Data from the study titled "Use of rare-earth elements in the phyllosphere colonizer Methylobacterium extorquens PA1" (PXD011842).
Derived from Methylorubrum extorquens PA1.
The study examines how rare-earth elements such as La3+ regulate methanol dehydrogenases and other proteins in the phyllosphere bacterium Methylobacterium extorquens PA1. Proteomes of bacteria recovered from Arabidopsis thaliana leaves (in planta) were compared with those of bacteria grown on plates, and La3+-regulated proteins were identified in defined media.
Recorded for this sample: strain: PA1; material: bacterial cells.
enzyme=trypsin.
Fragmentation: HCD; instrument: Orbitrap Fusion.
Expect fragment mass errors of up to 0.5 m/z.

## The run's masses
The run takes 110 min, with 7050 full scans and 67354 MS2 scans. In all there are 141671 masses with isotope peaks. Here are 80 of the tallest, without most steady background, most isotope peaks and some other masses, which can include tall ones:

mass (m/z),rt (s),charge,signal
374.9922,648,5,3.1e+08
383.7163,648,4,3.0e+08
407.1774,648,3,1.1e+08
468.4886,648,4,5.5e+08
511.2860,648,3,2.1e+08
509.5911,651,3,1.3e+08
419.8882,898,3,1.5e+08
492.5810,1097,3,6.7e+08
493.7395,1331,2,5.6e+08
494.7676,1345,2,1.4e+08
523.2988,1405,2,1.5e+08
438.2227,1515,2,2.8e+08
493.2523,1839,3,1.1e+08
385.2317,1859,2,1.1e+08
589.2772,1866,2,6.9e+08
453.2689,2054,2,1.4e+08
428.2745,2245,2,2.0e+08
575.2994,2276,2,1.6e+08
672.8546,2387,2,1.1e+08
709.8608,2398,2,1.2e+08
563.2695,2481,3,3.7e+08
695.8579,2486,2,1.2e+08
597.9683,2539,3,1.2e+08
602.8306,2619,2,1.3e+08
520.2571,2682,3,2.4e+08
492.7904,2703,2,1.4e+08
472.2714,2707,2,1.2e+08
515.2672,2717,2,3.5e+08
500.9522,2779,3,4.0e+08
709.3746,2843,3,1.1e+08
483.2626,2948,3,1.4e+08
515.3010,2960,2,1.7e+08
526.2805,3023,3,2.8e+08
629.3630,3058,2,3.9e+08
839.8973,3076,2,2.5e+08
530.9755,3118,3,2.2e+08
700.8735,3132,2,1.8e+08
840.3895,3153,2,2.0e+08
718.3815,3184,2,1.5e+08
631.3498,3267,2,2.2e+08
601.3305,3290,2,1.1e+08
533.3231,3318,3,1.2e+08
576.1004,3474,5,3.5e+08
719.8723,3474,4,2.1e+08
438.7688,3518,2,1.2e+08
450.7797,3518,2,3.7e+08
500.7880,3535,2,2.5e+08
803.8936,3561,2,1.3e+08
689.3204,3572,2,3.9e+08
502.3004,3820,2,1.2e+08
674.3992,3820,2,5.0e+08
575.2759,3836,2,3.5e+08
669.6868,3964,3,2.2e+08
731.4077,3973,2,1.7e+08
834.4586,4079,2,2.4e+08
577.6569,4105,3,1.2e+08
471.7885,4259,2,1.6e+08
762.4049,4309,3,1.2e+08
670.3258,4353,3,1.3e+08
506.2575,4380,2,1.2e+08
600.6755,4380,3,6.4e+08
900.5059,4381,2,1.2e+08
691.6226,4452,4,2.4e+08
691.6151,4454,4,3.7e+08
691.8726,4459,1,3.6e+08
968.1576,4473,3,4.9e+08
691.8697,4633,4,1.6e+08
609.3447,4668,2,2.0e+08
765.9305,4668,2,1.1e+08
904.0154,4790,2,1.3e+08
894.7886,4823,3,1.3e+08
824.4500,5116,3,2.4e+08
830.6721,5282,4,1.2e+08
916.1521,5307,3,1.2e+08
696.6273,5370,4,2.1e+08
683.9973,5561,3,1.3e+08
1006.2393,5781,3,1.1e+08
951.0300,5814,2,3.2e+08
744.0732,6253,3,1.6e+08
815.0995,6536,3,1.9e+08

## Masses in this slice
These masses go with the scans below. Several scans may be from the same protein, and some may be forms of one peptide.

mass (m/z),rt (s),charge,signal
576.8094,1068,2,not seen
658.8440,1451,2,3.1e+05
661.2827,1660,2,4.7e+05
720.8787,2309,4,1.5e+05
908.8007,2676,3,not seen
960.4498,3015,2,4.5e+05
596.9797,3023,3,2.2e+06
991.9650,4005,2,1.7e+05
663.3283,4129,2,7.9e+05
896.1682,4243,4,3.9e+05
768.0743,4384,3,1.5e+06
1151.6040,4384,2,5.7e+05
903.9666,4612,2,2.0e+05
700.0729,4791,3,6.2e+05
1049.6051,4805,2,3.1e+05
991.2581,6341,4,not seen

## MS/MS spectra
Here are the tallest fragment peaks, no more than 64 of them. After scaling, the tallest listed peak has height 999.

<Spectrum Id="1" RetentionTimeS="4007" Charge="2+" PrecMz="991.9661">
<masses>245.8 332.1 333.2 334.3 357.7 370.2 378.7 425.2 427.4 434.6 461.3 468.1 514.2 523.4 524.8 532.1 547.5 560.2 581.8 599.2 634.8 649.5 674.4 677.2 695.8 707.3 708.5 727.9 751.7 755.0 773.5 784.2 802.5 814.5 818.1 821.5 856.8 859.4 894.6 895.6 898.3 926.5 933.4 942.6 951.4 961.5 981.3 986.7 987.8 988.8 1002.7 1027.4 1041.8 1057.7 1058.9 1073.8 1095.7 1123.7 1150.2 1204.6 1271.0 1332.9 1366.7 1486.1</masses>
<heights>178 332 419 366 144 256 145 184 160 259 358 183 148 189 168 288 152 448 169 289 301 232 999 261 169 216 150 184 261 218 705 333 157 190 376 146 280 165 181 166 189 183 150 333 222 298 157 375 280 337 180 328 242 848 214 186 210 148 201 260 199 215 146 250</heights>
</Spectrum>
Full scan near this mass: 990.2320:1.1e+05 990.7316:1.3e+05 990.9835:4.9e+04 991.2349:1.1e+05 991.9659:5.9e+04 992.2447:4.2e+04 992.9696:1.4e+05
Peptide: EDSMSTQFANVVNVQGTR (prob. 0.99)
Fragment assignments: y3 333.2, y4 461.3, y5 560.2, y6 674.4, y7 773.5, y9 986.7, y10 1057.7, y11 1204.6, y12 1332.9, b3 332.1, b8 926.5, b5-H2O 532.1, a8 898.3, y9 isotope 987.8

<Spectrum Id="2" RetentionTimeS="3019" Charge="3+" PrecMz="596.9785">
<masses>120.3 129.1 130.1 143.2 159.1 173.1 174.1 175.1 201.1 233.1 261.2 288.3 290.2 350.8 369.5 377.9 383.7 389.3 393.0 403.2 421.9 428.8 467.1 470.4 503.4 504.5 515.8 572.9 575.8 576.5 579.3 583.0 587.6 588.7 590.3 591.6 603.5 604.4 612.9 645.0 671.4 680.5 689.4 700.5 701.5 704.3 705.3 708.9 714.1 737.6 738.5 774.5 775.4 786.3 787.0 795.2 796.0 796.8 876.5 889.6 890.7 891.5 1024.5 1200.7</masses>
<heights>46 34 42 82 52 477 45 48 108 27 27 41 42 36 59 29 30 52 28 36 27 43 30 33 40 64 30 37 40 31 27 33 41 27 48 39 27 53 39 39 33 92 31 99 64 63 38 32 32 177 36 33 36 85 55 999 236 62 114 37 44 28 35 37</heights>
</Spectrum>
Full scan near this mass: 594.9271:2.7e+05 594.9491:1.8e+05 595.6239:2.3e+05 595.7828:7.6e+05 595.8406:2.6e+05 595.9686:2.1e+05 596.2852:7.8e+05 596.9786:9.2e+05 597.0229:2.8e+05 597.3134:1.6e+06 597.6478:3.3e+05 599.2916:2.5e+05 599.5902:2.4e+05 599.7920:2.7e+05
Peptide: TVDSARPTFNPVDTIR (prob. 0.99)
Fragment assignments: y1 175.1, y3 389.3, y5 603.5, y6 700.5, y13++ 737.6, y14++ 795.2, b2 201.1, b4 403.2, a2 173.1, y14-H2O++ or y14-NH3++ 786.3

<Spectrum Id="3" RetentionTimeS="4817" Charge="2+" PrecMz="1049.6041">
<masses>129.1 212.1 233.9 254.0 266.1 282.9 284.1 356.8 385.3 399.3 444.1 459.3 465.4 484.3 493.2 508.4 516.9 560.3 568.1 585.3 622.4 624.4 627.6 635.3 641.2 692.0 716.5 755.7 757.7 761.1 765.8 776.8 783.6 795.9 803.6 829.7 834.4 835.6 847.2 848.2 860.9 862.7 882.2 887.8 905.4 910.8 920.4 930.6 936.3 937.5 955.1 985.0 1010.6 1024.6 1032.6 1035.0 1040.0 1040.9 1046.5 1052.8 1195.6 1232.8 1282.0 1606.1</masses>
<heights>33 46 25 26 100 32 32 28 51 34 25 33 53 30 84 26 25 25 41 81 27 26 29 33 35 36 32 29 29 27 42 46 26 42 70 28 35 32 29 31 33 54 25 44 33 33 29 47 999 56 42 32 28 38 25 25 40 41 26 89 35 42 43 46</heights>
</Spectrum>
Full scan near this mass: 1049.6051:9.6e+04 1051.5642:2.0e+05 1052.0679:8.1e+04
Peptide: GGLPPAPAGVTQPSLAVTVPLR (prob. 0.90)
Fragment assignments: y3 385.3, y4 484.3, y5 585.3, y10 1052.8, y12 1282.0, y16 1606.1, y16++ 803.6, y18++ 887.8, y19++ 936.3, b6 493.2, b12 1046.5, a6 465.4

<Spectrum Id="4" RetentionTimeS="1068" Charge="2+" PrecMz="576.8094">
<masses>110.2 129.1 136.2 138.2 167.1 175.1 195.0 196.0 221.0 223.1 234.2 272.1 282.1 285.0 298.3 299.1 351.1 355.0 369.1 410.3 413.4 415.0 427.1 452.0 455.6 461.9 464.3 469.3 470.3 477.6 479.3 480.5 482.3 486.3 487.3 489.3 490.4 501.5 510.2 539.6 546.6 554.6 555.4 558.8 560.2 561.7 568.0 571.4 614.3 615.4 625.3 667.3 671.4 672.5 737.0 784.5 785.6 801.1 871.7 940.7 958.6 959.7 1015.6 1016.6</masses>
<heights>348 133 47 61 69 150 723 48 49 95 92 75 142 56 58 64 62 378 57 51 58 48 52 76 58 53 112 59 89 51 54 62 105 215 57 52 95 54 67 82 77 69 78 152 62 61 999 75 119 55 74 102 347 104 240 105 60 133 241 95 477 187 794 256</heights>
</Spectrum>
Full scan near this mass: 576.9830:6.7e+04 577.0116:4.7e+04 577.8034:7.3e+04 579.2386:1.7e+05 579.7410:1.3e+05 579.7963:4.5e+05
Peptide: HGSSIGQPLTR (prob. 0.99)
Fragment assignments: y1 175.1, y4 486.3, y5 614.3, y6 671.4, y7 784.5, y8 871.7, y9 958.6, y10 1015.6, b2 195.0, b3 282.1, b4 369.1, b5 482.3, b7 667.3, y4-NH3 469.3, b4-H2O 351.1, a2 167.1, precursor-H2O++ 568.0, y4 isotope 487.3, y5 isotope 615.4, y6 isotope 672.5, y7 isotope 785.6, y9 isotope 959.7, y10 isotope 1016.6

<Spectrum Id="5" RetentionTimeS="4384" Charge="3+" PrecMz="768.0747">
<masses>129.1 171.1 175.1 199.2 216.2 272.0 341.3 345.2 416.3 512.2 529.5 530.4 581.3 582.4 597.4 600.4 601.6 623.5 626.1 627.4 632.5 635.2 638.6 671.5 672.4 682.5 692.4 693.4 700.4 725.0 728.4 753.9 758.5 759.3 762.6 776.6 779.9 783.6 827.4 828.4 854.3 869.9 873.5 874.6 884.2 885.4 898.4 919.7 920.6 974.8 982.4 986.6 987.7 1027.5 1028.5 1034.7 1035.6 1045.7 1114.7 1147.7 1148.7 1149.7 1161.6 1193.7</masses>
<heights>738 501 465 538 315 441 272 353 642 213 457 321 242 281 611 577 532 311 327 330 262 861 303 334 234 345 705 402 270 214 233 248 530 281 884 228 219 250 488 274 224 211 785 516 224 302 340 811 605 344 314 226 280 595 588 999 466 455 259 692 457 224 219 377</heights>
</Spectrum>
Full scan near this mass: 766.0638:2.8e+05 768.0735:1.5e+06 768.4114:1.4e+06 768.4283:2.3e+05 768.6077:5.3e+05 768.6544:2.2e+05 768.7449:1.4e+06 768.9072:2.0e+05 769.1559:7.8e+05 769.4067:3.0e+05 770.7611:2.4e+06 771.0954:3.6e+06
Peptide: SGAVSGAAVTGSSGVGAIDSAALAAVR (prob. 0.99)
Fragment assignments: y1 175.1, y3 345.2, y4 416.3, y5 529.5, y6 600.4, y7 671.5, y8 758.5, y9 873.5, y10 986.6, y12 1114.7, b3 216.2, b9 700.4, b16++ 623.5, y6-H2O 582.4, y9 isotope 874.6

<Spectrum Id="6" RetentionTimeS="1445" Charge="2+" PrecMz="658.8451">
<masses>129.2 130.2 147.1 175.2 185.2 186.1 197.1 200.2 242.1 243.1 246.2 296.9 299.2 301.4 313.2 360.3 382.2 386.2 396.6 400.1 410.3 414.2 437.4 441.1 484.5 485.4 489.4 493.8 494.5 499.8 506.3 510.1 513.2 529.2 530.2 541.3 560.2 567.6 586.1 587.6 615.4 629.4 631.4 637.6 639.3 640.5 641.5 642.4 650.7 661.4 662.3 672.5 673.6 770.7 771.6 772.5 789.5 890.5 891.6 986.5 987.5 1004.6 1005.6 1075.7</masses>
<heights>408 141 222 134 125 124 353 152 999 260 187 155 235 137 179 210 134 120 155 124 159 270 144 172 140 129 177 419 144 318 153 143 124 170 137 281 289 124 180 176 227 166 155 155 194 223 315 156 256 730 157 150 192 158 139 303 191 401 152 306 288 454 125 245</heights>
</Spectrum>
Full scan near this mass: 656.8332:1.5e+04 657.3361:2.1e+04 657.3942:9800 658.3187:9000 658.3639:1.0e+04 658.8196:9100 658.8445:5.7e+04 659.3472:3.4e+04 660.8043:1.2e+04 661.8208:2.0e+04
Peptide: GALANTQTAEAAAK (prob. 0.99)
Fragment assignments: y1 147.1, y4 360.3, y5 489.4, y7 661.4, y8 789.5, y9 890.5, y10 1004.6, y11 1075.7, b2 129.2, b3 242.1, b4 313.2, y2-H2O 200.2, y10-H2O++ 493.8, b5-NH3 410.3, b7-NH3 639.3, y7 isotope 662.3, y9 isotope 891.6, y10 isotope 1005.6

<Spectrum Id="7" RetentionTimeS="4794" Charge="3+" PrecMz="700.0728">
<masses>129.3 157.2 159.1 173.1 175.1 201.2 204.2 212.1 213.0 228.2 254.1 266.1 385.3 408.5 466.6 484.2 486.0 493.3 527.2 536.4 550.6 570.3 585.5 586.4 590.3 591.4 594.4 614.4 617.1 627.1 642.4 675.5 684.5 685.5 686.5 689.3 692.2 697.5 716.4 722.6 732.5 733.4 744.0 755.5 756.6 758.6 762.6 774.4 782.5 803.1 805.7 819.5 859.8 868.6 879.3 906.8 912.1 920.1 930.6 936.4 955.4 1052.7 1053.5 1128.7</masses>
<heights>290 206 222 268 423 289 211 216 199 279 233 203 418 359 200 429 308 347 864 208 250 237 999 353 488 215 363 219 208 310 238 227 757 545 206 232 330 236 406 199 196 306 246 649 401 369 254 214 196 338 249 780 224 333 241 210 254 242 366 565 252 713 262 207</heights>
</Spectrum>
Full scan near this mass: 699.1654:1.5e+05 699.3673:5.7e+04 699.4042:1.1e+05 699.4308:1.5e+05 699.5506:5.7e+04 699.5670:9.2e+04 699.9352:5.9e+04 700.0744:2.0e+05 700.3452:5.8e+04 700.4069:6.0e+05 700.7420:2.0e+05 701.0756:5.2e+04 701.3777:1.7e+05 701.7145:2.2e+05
The same neutral mass as scan 3, at another charge and at about the same time. Shared peaks include that scan's b6, y3, y4, y5, y10 and y19++.
Peptide: GGLPPAPAGVTQPSLAVTVPLR (prob. 0.99)
Fragment assignments: y1 175.1, y3 385.3, y4 484.2, y5 585.5, y6 684.5, y7 755.5, y8 868.6, y10 1052.7, y19++ 936.4, b3 228.2, b6 493.3, b7 590.3, y1-H2O 157.2, y5 isotope 586.4, b7 isotope 591.4, y7 isotope 756.6

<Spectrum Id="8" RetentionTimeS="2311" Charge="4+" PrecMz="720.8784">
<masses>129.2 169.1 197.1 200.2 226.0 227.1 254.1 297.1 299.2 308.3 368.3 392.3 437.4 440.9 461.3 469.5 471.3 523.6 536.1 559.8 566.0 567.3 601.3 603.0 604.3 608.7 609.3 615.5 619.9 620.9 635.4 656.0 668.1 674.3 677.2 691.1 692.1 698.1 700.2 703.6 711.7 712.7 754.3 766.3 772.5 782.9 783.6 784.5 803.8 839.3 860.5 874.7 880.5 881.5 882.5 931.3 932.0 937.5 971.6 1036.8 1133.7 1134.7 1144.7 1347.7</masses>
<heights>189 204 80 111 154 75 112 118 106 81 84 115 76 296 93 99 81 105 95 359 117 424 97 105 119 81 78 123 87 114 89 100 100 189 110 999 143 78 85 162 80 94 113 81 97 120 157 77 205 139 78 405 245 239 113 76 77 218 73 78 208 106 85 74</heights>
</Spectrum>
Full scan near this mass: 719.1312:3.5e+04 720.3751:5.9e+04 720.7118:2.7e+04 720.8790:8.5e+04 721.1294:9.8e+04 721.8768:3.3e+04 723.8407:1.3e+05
Peptide: RC[Carbamidomethyl]DATPAKPAAVAAPQAAPVGPPAPSQQR (prob. 0.99)
Fragment assignments: y5 615.5, y5++ 308.3, y7 783.6, y7++ 392.3, y8 880.5, y8++ 440.9, y9 937.5, y9++ 469.5, y10 1036.8, y11++ 567.3, y12++ 603.0, b5 604.3, b7 772.5, b12++ 619.9, b14++ 691.1, b14+++ 461.3, b16++ 803.8, b17++ 839.3, b17+++ 559.8, b18++ 874.7, b22+++ 700.2, b27+++ 860.5, b2-H2O 299.2, a1 129.2, y11 or b24++ 1133.7, y7 isotope 784.5

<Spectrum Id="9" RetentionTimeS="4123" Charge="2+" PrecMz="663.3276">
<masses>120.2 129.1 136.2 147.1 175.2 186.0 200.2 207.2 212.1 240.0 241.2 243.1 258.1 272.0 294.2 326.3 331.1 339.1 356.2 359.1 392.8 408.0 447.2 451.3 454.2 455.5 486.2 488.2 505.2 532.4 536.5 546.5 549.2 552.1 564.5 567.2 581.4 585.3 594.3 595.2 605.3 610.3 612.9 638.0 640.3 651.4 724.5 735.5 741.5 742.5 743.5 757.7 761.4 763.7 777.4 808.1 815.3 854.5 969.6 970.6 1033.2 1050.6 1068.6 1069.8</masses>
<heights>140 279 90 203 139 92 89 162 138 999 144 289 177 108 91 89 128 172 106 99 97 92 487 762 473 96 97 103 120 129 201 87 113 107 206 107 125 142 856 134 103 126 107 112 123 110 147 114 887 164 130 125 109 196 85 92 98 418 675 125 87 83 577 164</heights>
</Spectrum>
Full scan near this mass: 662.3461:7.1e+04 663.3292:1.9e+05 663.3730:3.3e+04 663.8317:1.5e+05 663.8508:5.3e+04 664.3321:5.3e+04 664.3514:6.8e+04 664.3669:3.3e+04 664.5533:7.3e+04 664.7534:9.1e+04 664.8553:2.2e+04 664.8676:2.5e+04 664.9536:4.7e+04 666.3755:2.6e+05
Peptide: EQVDLFFGTNR (prob. 0.99)
Fragment assignments: y1 175.2, y4 447.2, y5 594.3, y6 741.5, y7 854.5, y8 969.6, y9 1068.6, b2 258.1, b5 585.3, y9-H2O 1050.6, b4-H2O 454.2, immonium F 120.2, y5 isotope 595.2, y6 isotope 742.5, y8 isotope 970.6, y9 isotope 1069.8

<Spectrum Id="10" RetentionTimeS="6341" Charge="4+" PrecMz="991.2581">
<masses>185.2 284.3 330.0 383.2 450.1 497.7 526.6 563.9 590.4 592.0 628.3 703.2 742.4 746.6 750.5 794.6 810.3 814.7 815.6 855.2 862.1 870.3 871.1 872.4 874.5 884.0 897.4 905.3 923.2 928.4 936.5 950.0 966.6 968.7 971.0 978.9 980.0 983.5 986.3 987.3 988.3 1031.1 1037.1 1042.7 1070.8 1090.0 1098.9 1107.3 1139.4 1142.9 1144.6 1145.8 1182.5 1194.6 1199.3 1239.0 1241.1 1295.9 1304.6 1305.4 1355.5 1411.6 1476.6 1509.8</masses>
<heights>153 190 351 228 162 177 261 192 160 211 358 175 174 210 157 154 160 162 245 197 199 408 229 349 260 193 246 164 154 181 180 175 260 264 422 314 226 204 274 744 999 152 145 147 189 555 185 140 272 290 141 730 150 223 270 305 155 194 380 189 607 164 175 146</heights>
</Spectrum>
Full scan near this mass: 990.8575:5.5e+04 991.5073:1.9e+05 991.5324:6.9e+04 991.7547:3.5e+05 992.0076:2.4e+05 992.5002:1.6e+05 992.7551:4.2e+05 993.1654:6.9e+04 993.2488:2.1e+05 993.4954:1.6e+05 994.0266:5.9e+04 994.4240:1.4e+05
Peptide: unassigned

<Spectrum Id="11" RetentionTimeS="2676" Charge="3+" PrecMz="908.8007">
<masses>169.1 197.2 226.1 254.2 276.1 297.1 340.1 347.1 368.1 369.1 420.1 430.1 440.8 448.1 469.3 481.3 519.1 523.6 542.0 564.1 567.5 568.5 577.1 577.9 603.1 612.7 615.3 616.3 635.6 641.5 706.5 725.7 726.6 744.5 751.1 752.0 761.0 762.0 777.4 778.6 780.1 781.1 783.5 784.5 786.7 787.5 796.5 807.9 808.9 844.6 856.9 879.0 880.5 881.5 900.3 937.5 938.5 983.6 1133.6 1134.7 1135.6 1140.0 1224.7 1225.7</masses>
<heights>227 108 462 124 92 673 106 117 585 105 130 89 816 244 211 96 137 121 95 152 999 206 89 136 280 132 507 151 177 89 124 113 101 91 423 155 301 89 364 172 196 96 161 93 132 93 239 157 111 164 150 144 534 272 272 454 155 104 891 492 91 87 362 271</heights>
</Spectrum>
Compared with scan 8, the neutral mass is about 156.10 Da lighter. The peaks in common include scan 8's y5, y7, y8, y8++, y9, y9++ and y11++. Moved by the same mass, divided by the ion's charge: scan 8's b5 to 448.1 (b4 here), b12++ to 542.0 (b11++ here), b14++ to 612.7 (b13++ here), b16++ to 725.7 (b15++ here), b17++ to 761.0 (b16++ here).
Peptide: C[Carbamidomethyl]DATPAKPAAVAAPQAAPVGPPAPSQQR (prob. 0.99)
Fragment assignments: y5 615.3, y7 783.5, y8 880.5, y8++ 440.8, y9 937.5, y9++ 469.3, y11 1133.6, y11++ 567.5, y15++ 751.1, y16++ 786.7, b2 276.1, b3 347.1, b4 448.1, b7 744.5, b10 983.6, b11++ 542.0, b13 1224.7, b13++ 612.7, b15++ 725.7, b16++ 761.0, b17++ 796.5, b4-H2O 430.1, a4 420.1, y7 isotope 784.5, y8 isotope 881.5, y9 isotope 938.5, y11 isotope 1134.7, b13 isotope 1225.7

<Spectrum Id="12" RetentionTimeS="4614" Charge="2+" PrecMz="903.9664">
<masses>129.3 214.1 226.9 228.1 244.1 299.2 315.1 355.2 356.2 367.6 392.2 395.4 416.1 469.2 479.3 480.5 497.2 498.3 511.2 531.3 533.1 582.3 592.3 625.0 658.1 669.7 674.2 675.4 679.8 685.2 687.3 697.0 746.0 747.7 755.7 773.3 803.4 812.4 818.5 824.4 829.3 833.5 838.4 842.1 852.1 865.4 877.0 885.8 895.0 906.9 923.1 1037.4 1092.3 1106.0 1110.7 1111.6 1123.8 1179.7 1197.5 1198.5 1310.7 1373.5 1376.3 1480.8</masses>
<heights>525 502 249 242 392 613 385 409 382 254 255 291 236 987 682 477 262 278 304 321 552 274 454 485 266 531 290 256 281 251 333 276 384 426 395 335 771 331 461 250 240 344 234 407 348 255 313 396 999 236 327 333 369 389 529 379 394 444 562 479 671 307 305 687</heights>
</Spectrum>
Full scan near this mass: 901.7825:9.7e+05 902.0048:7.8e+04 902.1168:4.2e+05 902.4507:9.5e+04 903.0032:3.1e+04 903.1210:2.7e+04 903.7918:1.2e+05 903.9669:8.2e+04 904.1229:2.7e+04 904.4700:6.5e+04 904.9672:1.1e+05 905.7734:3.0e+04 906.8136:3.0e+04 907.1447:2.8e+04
Peptide: GLGVGLLSGGYGTEELER (prob. 0.90)
Fragment assignments: y5 675.4, y7 833.5, y10 1110.7, y11 1197.5, y12 1310.7, y14 1480.8, b6 497.2, b6-H2O 479.3, b7-H2O 592.3, a7 582.3, precursor-H2O++ 895.0, y10 isotope 1111.6, y11 isotope 1198.5

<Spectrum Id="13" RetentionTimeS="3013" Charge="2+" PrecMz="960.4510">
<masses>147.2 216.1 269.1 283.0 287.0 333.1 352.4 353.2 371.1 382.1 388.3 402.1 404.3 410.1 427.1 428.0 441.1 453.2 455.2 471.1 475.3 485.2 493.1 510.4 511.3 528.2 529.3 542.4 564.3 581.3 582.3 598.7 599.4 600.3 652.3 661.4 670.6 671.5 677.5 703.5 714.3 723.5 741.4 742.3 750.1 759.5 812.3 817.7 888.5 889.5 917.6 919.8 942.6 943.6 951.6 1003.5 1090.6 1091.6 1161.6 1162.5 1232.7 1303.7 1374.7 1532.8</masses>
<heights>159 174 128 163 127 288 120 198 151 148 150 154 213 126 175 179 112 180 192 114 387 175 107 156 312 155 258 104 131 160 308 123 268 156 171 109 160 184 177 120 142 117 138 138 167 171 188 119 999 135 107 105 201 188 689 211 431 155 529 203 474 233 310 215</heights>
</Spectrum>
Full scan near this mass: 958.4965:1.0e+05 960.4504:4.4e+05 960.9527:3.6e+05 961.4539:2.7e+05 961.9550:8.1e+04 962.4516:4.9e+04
Peptide: QSATGTAAAASDPNAMAAWK (prob. 0.99)
Fragment assignments: y1 147.2, y2 333.1, y3 404.3, y4 475.3, y6 677.5, y8 888.5, y9 1003.5, y10 1090.6, y11 1161.6, y11++ 581.3, y12 1232.7, y13 1303.7, y14 1374.7, y16 1532.8, y17++ 817.7, b2 216.1, b4 388.3, b9 759.5, b11 917.6, b4-NH3 371.1, b6-NH3 529.3, b7-H2O 599.4, b8-NH3 671.5, b9-H2O 741.4, precursor-H2O++ 951.6, y8 isotope 889.5, y10 isotope 1091.6, y11 isotope 1162.5

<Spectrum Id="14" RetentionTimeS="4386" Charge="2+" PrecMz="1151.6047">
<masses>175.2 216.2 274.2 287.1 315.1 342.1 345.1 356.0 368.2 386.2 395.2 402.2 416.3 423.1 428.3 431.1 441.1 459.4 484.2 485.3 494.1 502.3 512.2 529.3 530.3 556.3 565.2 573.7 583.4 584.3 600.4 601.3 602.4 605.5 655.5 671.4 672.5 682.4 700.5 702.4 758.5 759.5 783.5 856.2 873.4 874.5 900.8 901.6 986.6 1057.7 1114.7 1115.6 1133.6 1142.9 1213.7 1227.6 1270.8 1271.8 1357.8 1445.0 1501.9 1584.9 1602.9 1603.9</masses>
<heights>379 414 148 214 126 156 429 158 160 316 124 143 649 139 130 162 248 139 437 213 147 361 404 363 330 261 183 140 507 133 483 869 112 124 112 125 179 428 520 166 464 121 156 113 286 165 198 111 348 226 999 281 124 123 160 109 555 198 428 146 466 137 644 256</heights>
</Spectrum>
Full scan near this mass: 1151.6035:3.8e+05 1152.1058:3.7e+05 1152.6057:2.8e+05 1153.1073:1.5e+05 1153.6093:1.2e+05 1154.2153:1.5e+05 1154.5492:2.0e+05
Same neutral mass as scan 5, in a different charge state and at about the same time. The peaks in common include that scan's y4, y5, y6, y7, y8, y9, y10 and y12.
Peptide: SGAVSGAAVTGSSGVGAIDSAALAAVR (prob. 0.99)
Fragment assignments: y1 175.2, y2 274.2, y3 345.1, y4 416.3, y5 529.3, y6 600.4, y7 671.4, y8 758.5, y9 873.4, y10 986.6, y11 1057.7, y12 1114.7, y13 1213.7, y14 1270.8, y15 1357.8, y17 1501.9, y18 1602.9, b3 216.2, b4 315.1, b5 402.2, b6 459.4, b8 601.3, b9 700.5, y18-H2O 1584.9, b6-H2O 441.1, b7-H2O 512.2, b9-H2O 682.4, b10-H2O 783.5, b16-H2O 1227.6, a4 287.1, a9 672.5, b8-H2O or y6-NH3 583.4, precursor-H2O++ 1142.9, b8 isotope 602.4, y8 isotope 759.5, y9 isotope 874.5, y12 isotope 1115.6, y14 isotope 1271.8, y18 isotope 1603.9

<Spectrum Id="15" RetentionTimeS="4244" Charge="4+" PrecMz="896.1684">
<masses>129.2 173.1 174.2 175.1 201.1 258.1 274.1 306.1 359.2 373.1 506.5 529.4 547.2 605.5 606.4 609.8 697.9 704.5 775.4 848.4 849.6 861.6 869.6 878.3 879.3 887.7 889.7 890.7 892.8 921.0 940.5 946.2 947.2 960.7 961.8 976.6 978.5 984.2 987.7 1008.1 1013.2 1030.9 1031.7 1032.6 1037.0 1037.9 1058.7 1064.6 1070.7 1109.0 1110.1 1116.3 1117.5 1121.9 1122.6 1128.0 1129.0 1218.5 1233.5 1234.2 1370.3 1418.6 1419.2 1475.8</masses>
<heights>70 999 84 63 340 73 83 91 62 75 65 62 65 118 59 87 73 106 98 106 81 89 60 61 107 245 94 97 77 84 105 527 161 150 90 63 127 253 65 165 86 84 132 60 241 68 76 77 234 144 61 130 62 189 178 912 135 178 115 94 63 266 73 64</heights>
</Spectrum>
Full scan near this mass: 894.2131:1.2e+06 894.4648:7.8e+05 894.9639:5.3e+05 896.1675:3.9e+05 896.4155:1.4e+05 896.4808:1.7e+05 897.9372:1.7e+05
Peptide: TVGDTSANPC[Carbamidomethyl]IMTHAYEDKDDNNAANAVVFALR picked at isotope +1 (prob. 0.85); else TVGDTSANPC[Carbamidomethyl]IMTHAYEDKDDNN[Deamidated]AANAVVFALR (prob. 0.10)
Fragment assignments (first sequence): y3 359.2, y4 506.5, y5 605.5, y6 704.5, y7 775.4, y8 889.7, y9 960.7, y10 1031.7, y18++ 1013.2, y22++ 1233.5, y25++ 1418.6, y25+++ 946.2, y26+++ 984.2, y31+++ 1128.0, b2 201.1, b3 258.1, b4 373.1, b22++ 1218.5, a2 173.1, y5 isotope 606.4, y9 isotope 961.8, y10 isotope 1032.6

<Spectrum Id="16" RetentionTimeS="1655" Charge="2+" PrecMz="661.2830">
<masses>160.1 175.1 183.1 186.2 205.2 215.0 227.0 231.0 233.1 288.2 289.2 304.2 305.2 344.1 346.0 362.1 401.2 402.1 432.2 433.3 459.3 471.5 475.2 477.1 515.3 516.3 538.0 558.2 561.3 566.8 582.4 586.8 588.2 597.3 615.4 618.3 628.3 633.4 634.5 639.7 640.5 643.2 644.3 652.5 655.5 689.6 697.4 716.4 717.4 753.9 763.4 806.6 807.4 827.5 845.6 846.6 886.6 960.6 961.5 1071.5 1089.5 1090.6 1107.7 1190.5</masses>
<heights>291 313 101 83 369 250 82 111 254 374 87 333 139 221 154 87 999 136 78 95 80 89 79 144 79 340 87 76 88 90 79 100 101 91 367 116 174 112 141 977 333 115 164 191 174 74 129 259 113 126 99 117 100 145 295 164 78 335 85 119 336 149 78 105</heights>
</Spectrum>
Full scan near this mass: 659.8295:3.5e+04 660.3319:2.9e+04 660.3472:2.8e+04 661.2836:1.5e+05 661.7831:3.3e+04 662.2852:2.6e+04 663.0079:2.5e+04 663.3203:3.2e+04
Peptide: MTEDETVDPER (prob. 0.99)
Fragment assignments: y1 175.1, y2 304.2, y3 401.2, y4 516.3, y5 615.4, y6 716.4, y8 960.6, y9 1089.5, y10 1190.5, b2 233.1, b3 362.1, b4 477.1, y9-H2O 1071.5, b2-H2O 215.0, b3-H2O 344.1, b4-H2O 459.3, b5-H2O 588.2, a2 205.2, precursor-H2O++ 652.5, y3 isotope 402.1, y6 isotope 717.4, y8 isotope 961.5, y9 isotope 1090.6

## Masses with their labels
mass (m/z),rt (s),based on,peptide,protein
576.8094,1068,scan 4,HGSSIGQPLTR,Xanthine dehydrogenase family protein molybdopterin-binding subunit (A0AAX3W970)
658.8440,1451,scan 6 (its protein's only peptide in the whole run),GALANTQTAEAAAK,NADH-quinone oxidoreductase subunit M (A0AAX3WIE7) (rests on one peptide)
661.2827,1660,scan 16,MTEDETVDPER,Uncharacterized protein (A0A1P8QSJ0)
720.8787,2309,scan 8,RC[Carbamidomethyl]DATPAKPAAVAAPQAAPVGPPAPSQQR,Uncharacterized protein (A0AAX3W9G2)
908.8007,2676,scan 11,C[Carbamidomethyl]DATPAKPAAVAAPQAAPVGPPAPSQQR,Uncharacterized protein (A0AAX3W9G2)
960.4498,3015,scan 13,QSATGTAAAASDPNAMAAWK,TonB family protein (A0AAX3WMB3)
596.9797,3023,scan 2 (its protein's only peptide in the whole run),TVDSARPTFNPVDTIR,tatB (rests on one peptide)
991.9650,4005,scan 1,EDSMSTQFANVVNVQGTR,DUF3467 domain-containing protein (A0A1S1P4G4)
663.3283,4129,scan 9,EQVDLFFGTNR,DUF3467 domain-containing protein (A0A1S1P4G4)
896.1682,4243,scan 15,TVGDTSANPC[Carbamidomethyl]IMTHAYEDKDDNNAANAVVFALR picked at isotope +1,Uncharacterized protein (A0AAX3W9G2)
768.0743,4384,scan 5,SGAVSGAAVTGSSGVGAIDSAALAAVR,TonB family protein (A0AAX3WMB3)
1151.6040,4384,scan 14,SGAVSGAAVTGSSGVGAIDSAALAAVR,TonB family protein (A0AAX3WMB3)
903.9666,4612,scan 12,GLGVGLLSGGYGTEELER,HAD family hydrolase (A0A1S1NXI6)
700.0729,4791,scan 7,GGLPPAPAGVTQPSLAVTVPLR,TonB family protein (A0AAX3WMB3)
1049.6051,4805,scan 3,GGLPPAPAGVTQPSLAVTVPLR,TonB family protein (A0AAX3WMB3)
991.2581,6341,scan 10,no label,-

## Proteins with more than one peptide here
- Scans 1 and 9: 2 peptides of DUF3467 domain-containing protein (BK022_03055, A0A1S1P4G4, Methylorubrum extorquens). These scans cover residues 20-48 of its 98 residues.
- Scans 3, 5, 7, 13 and 14: 3 peptides of TonB family protein (KEC54_09275, A0AAX3WMB3, Methylorubrum extorquens). These scans cover residues 261-280 and 313-361 of its 366 residues.
- Scans 8, 11 and 15: 3 peptides of Uncharacterized protein (KEC54_16380, A0AAX3W9G2, Methylorubrum extorquens). These scans cover residues 42-74 and 162-190 of its 294 residues.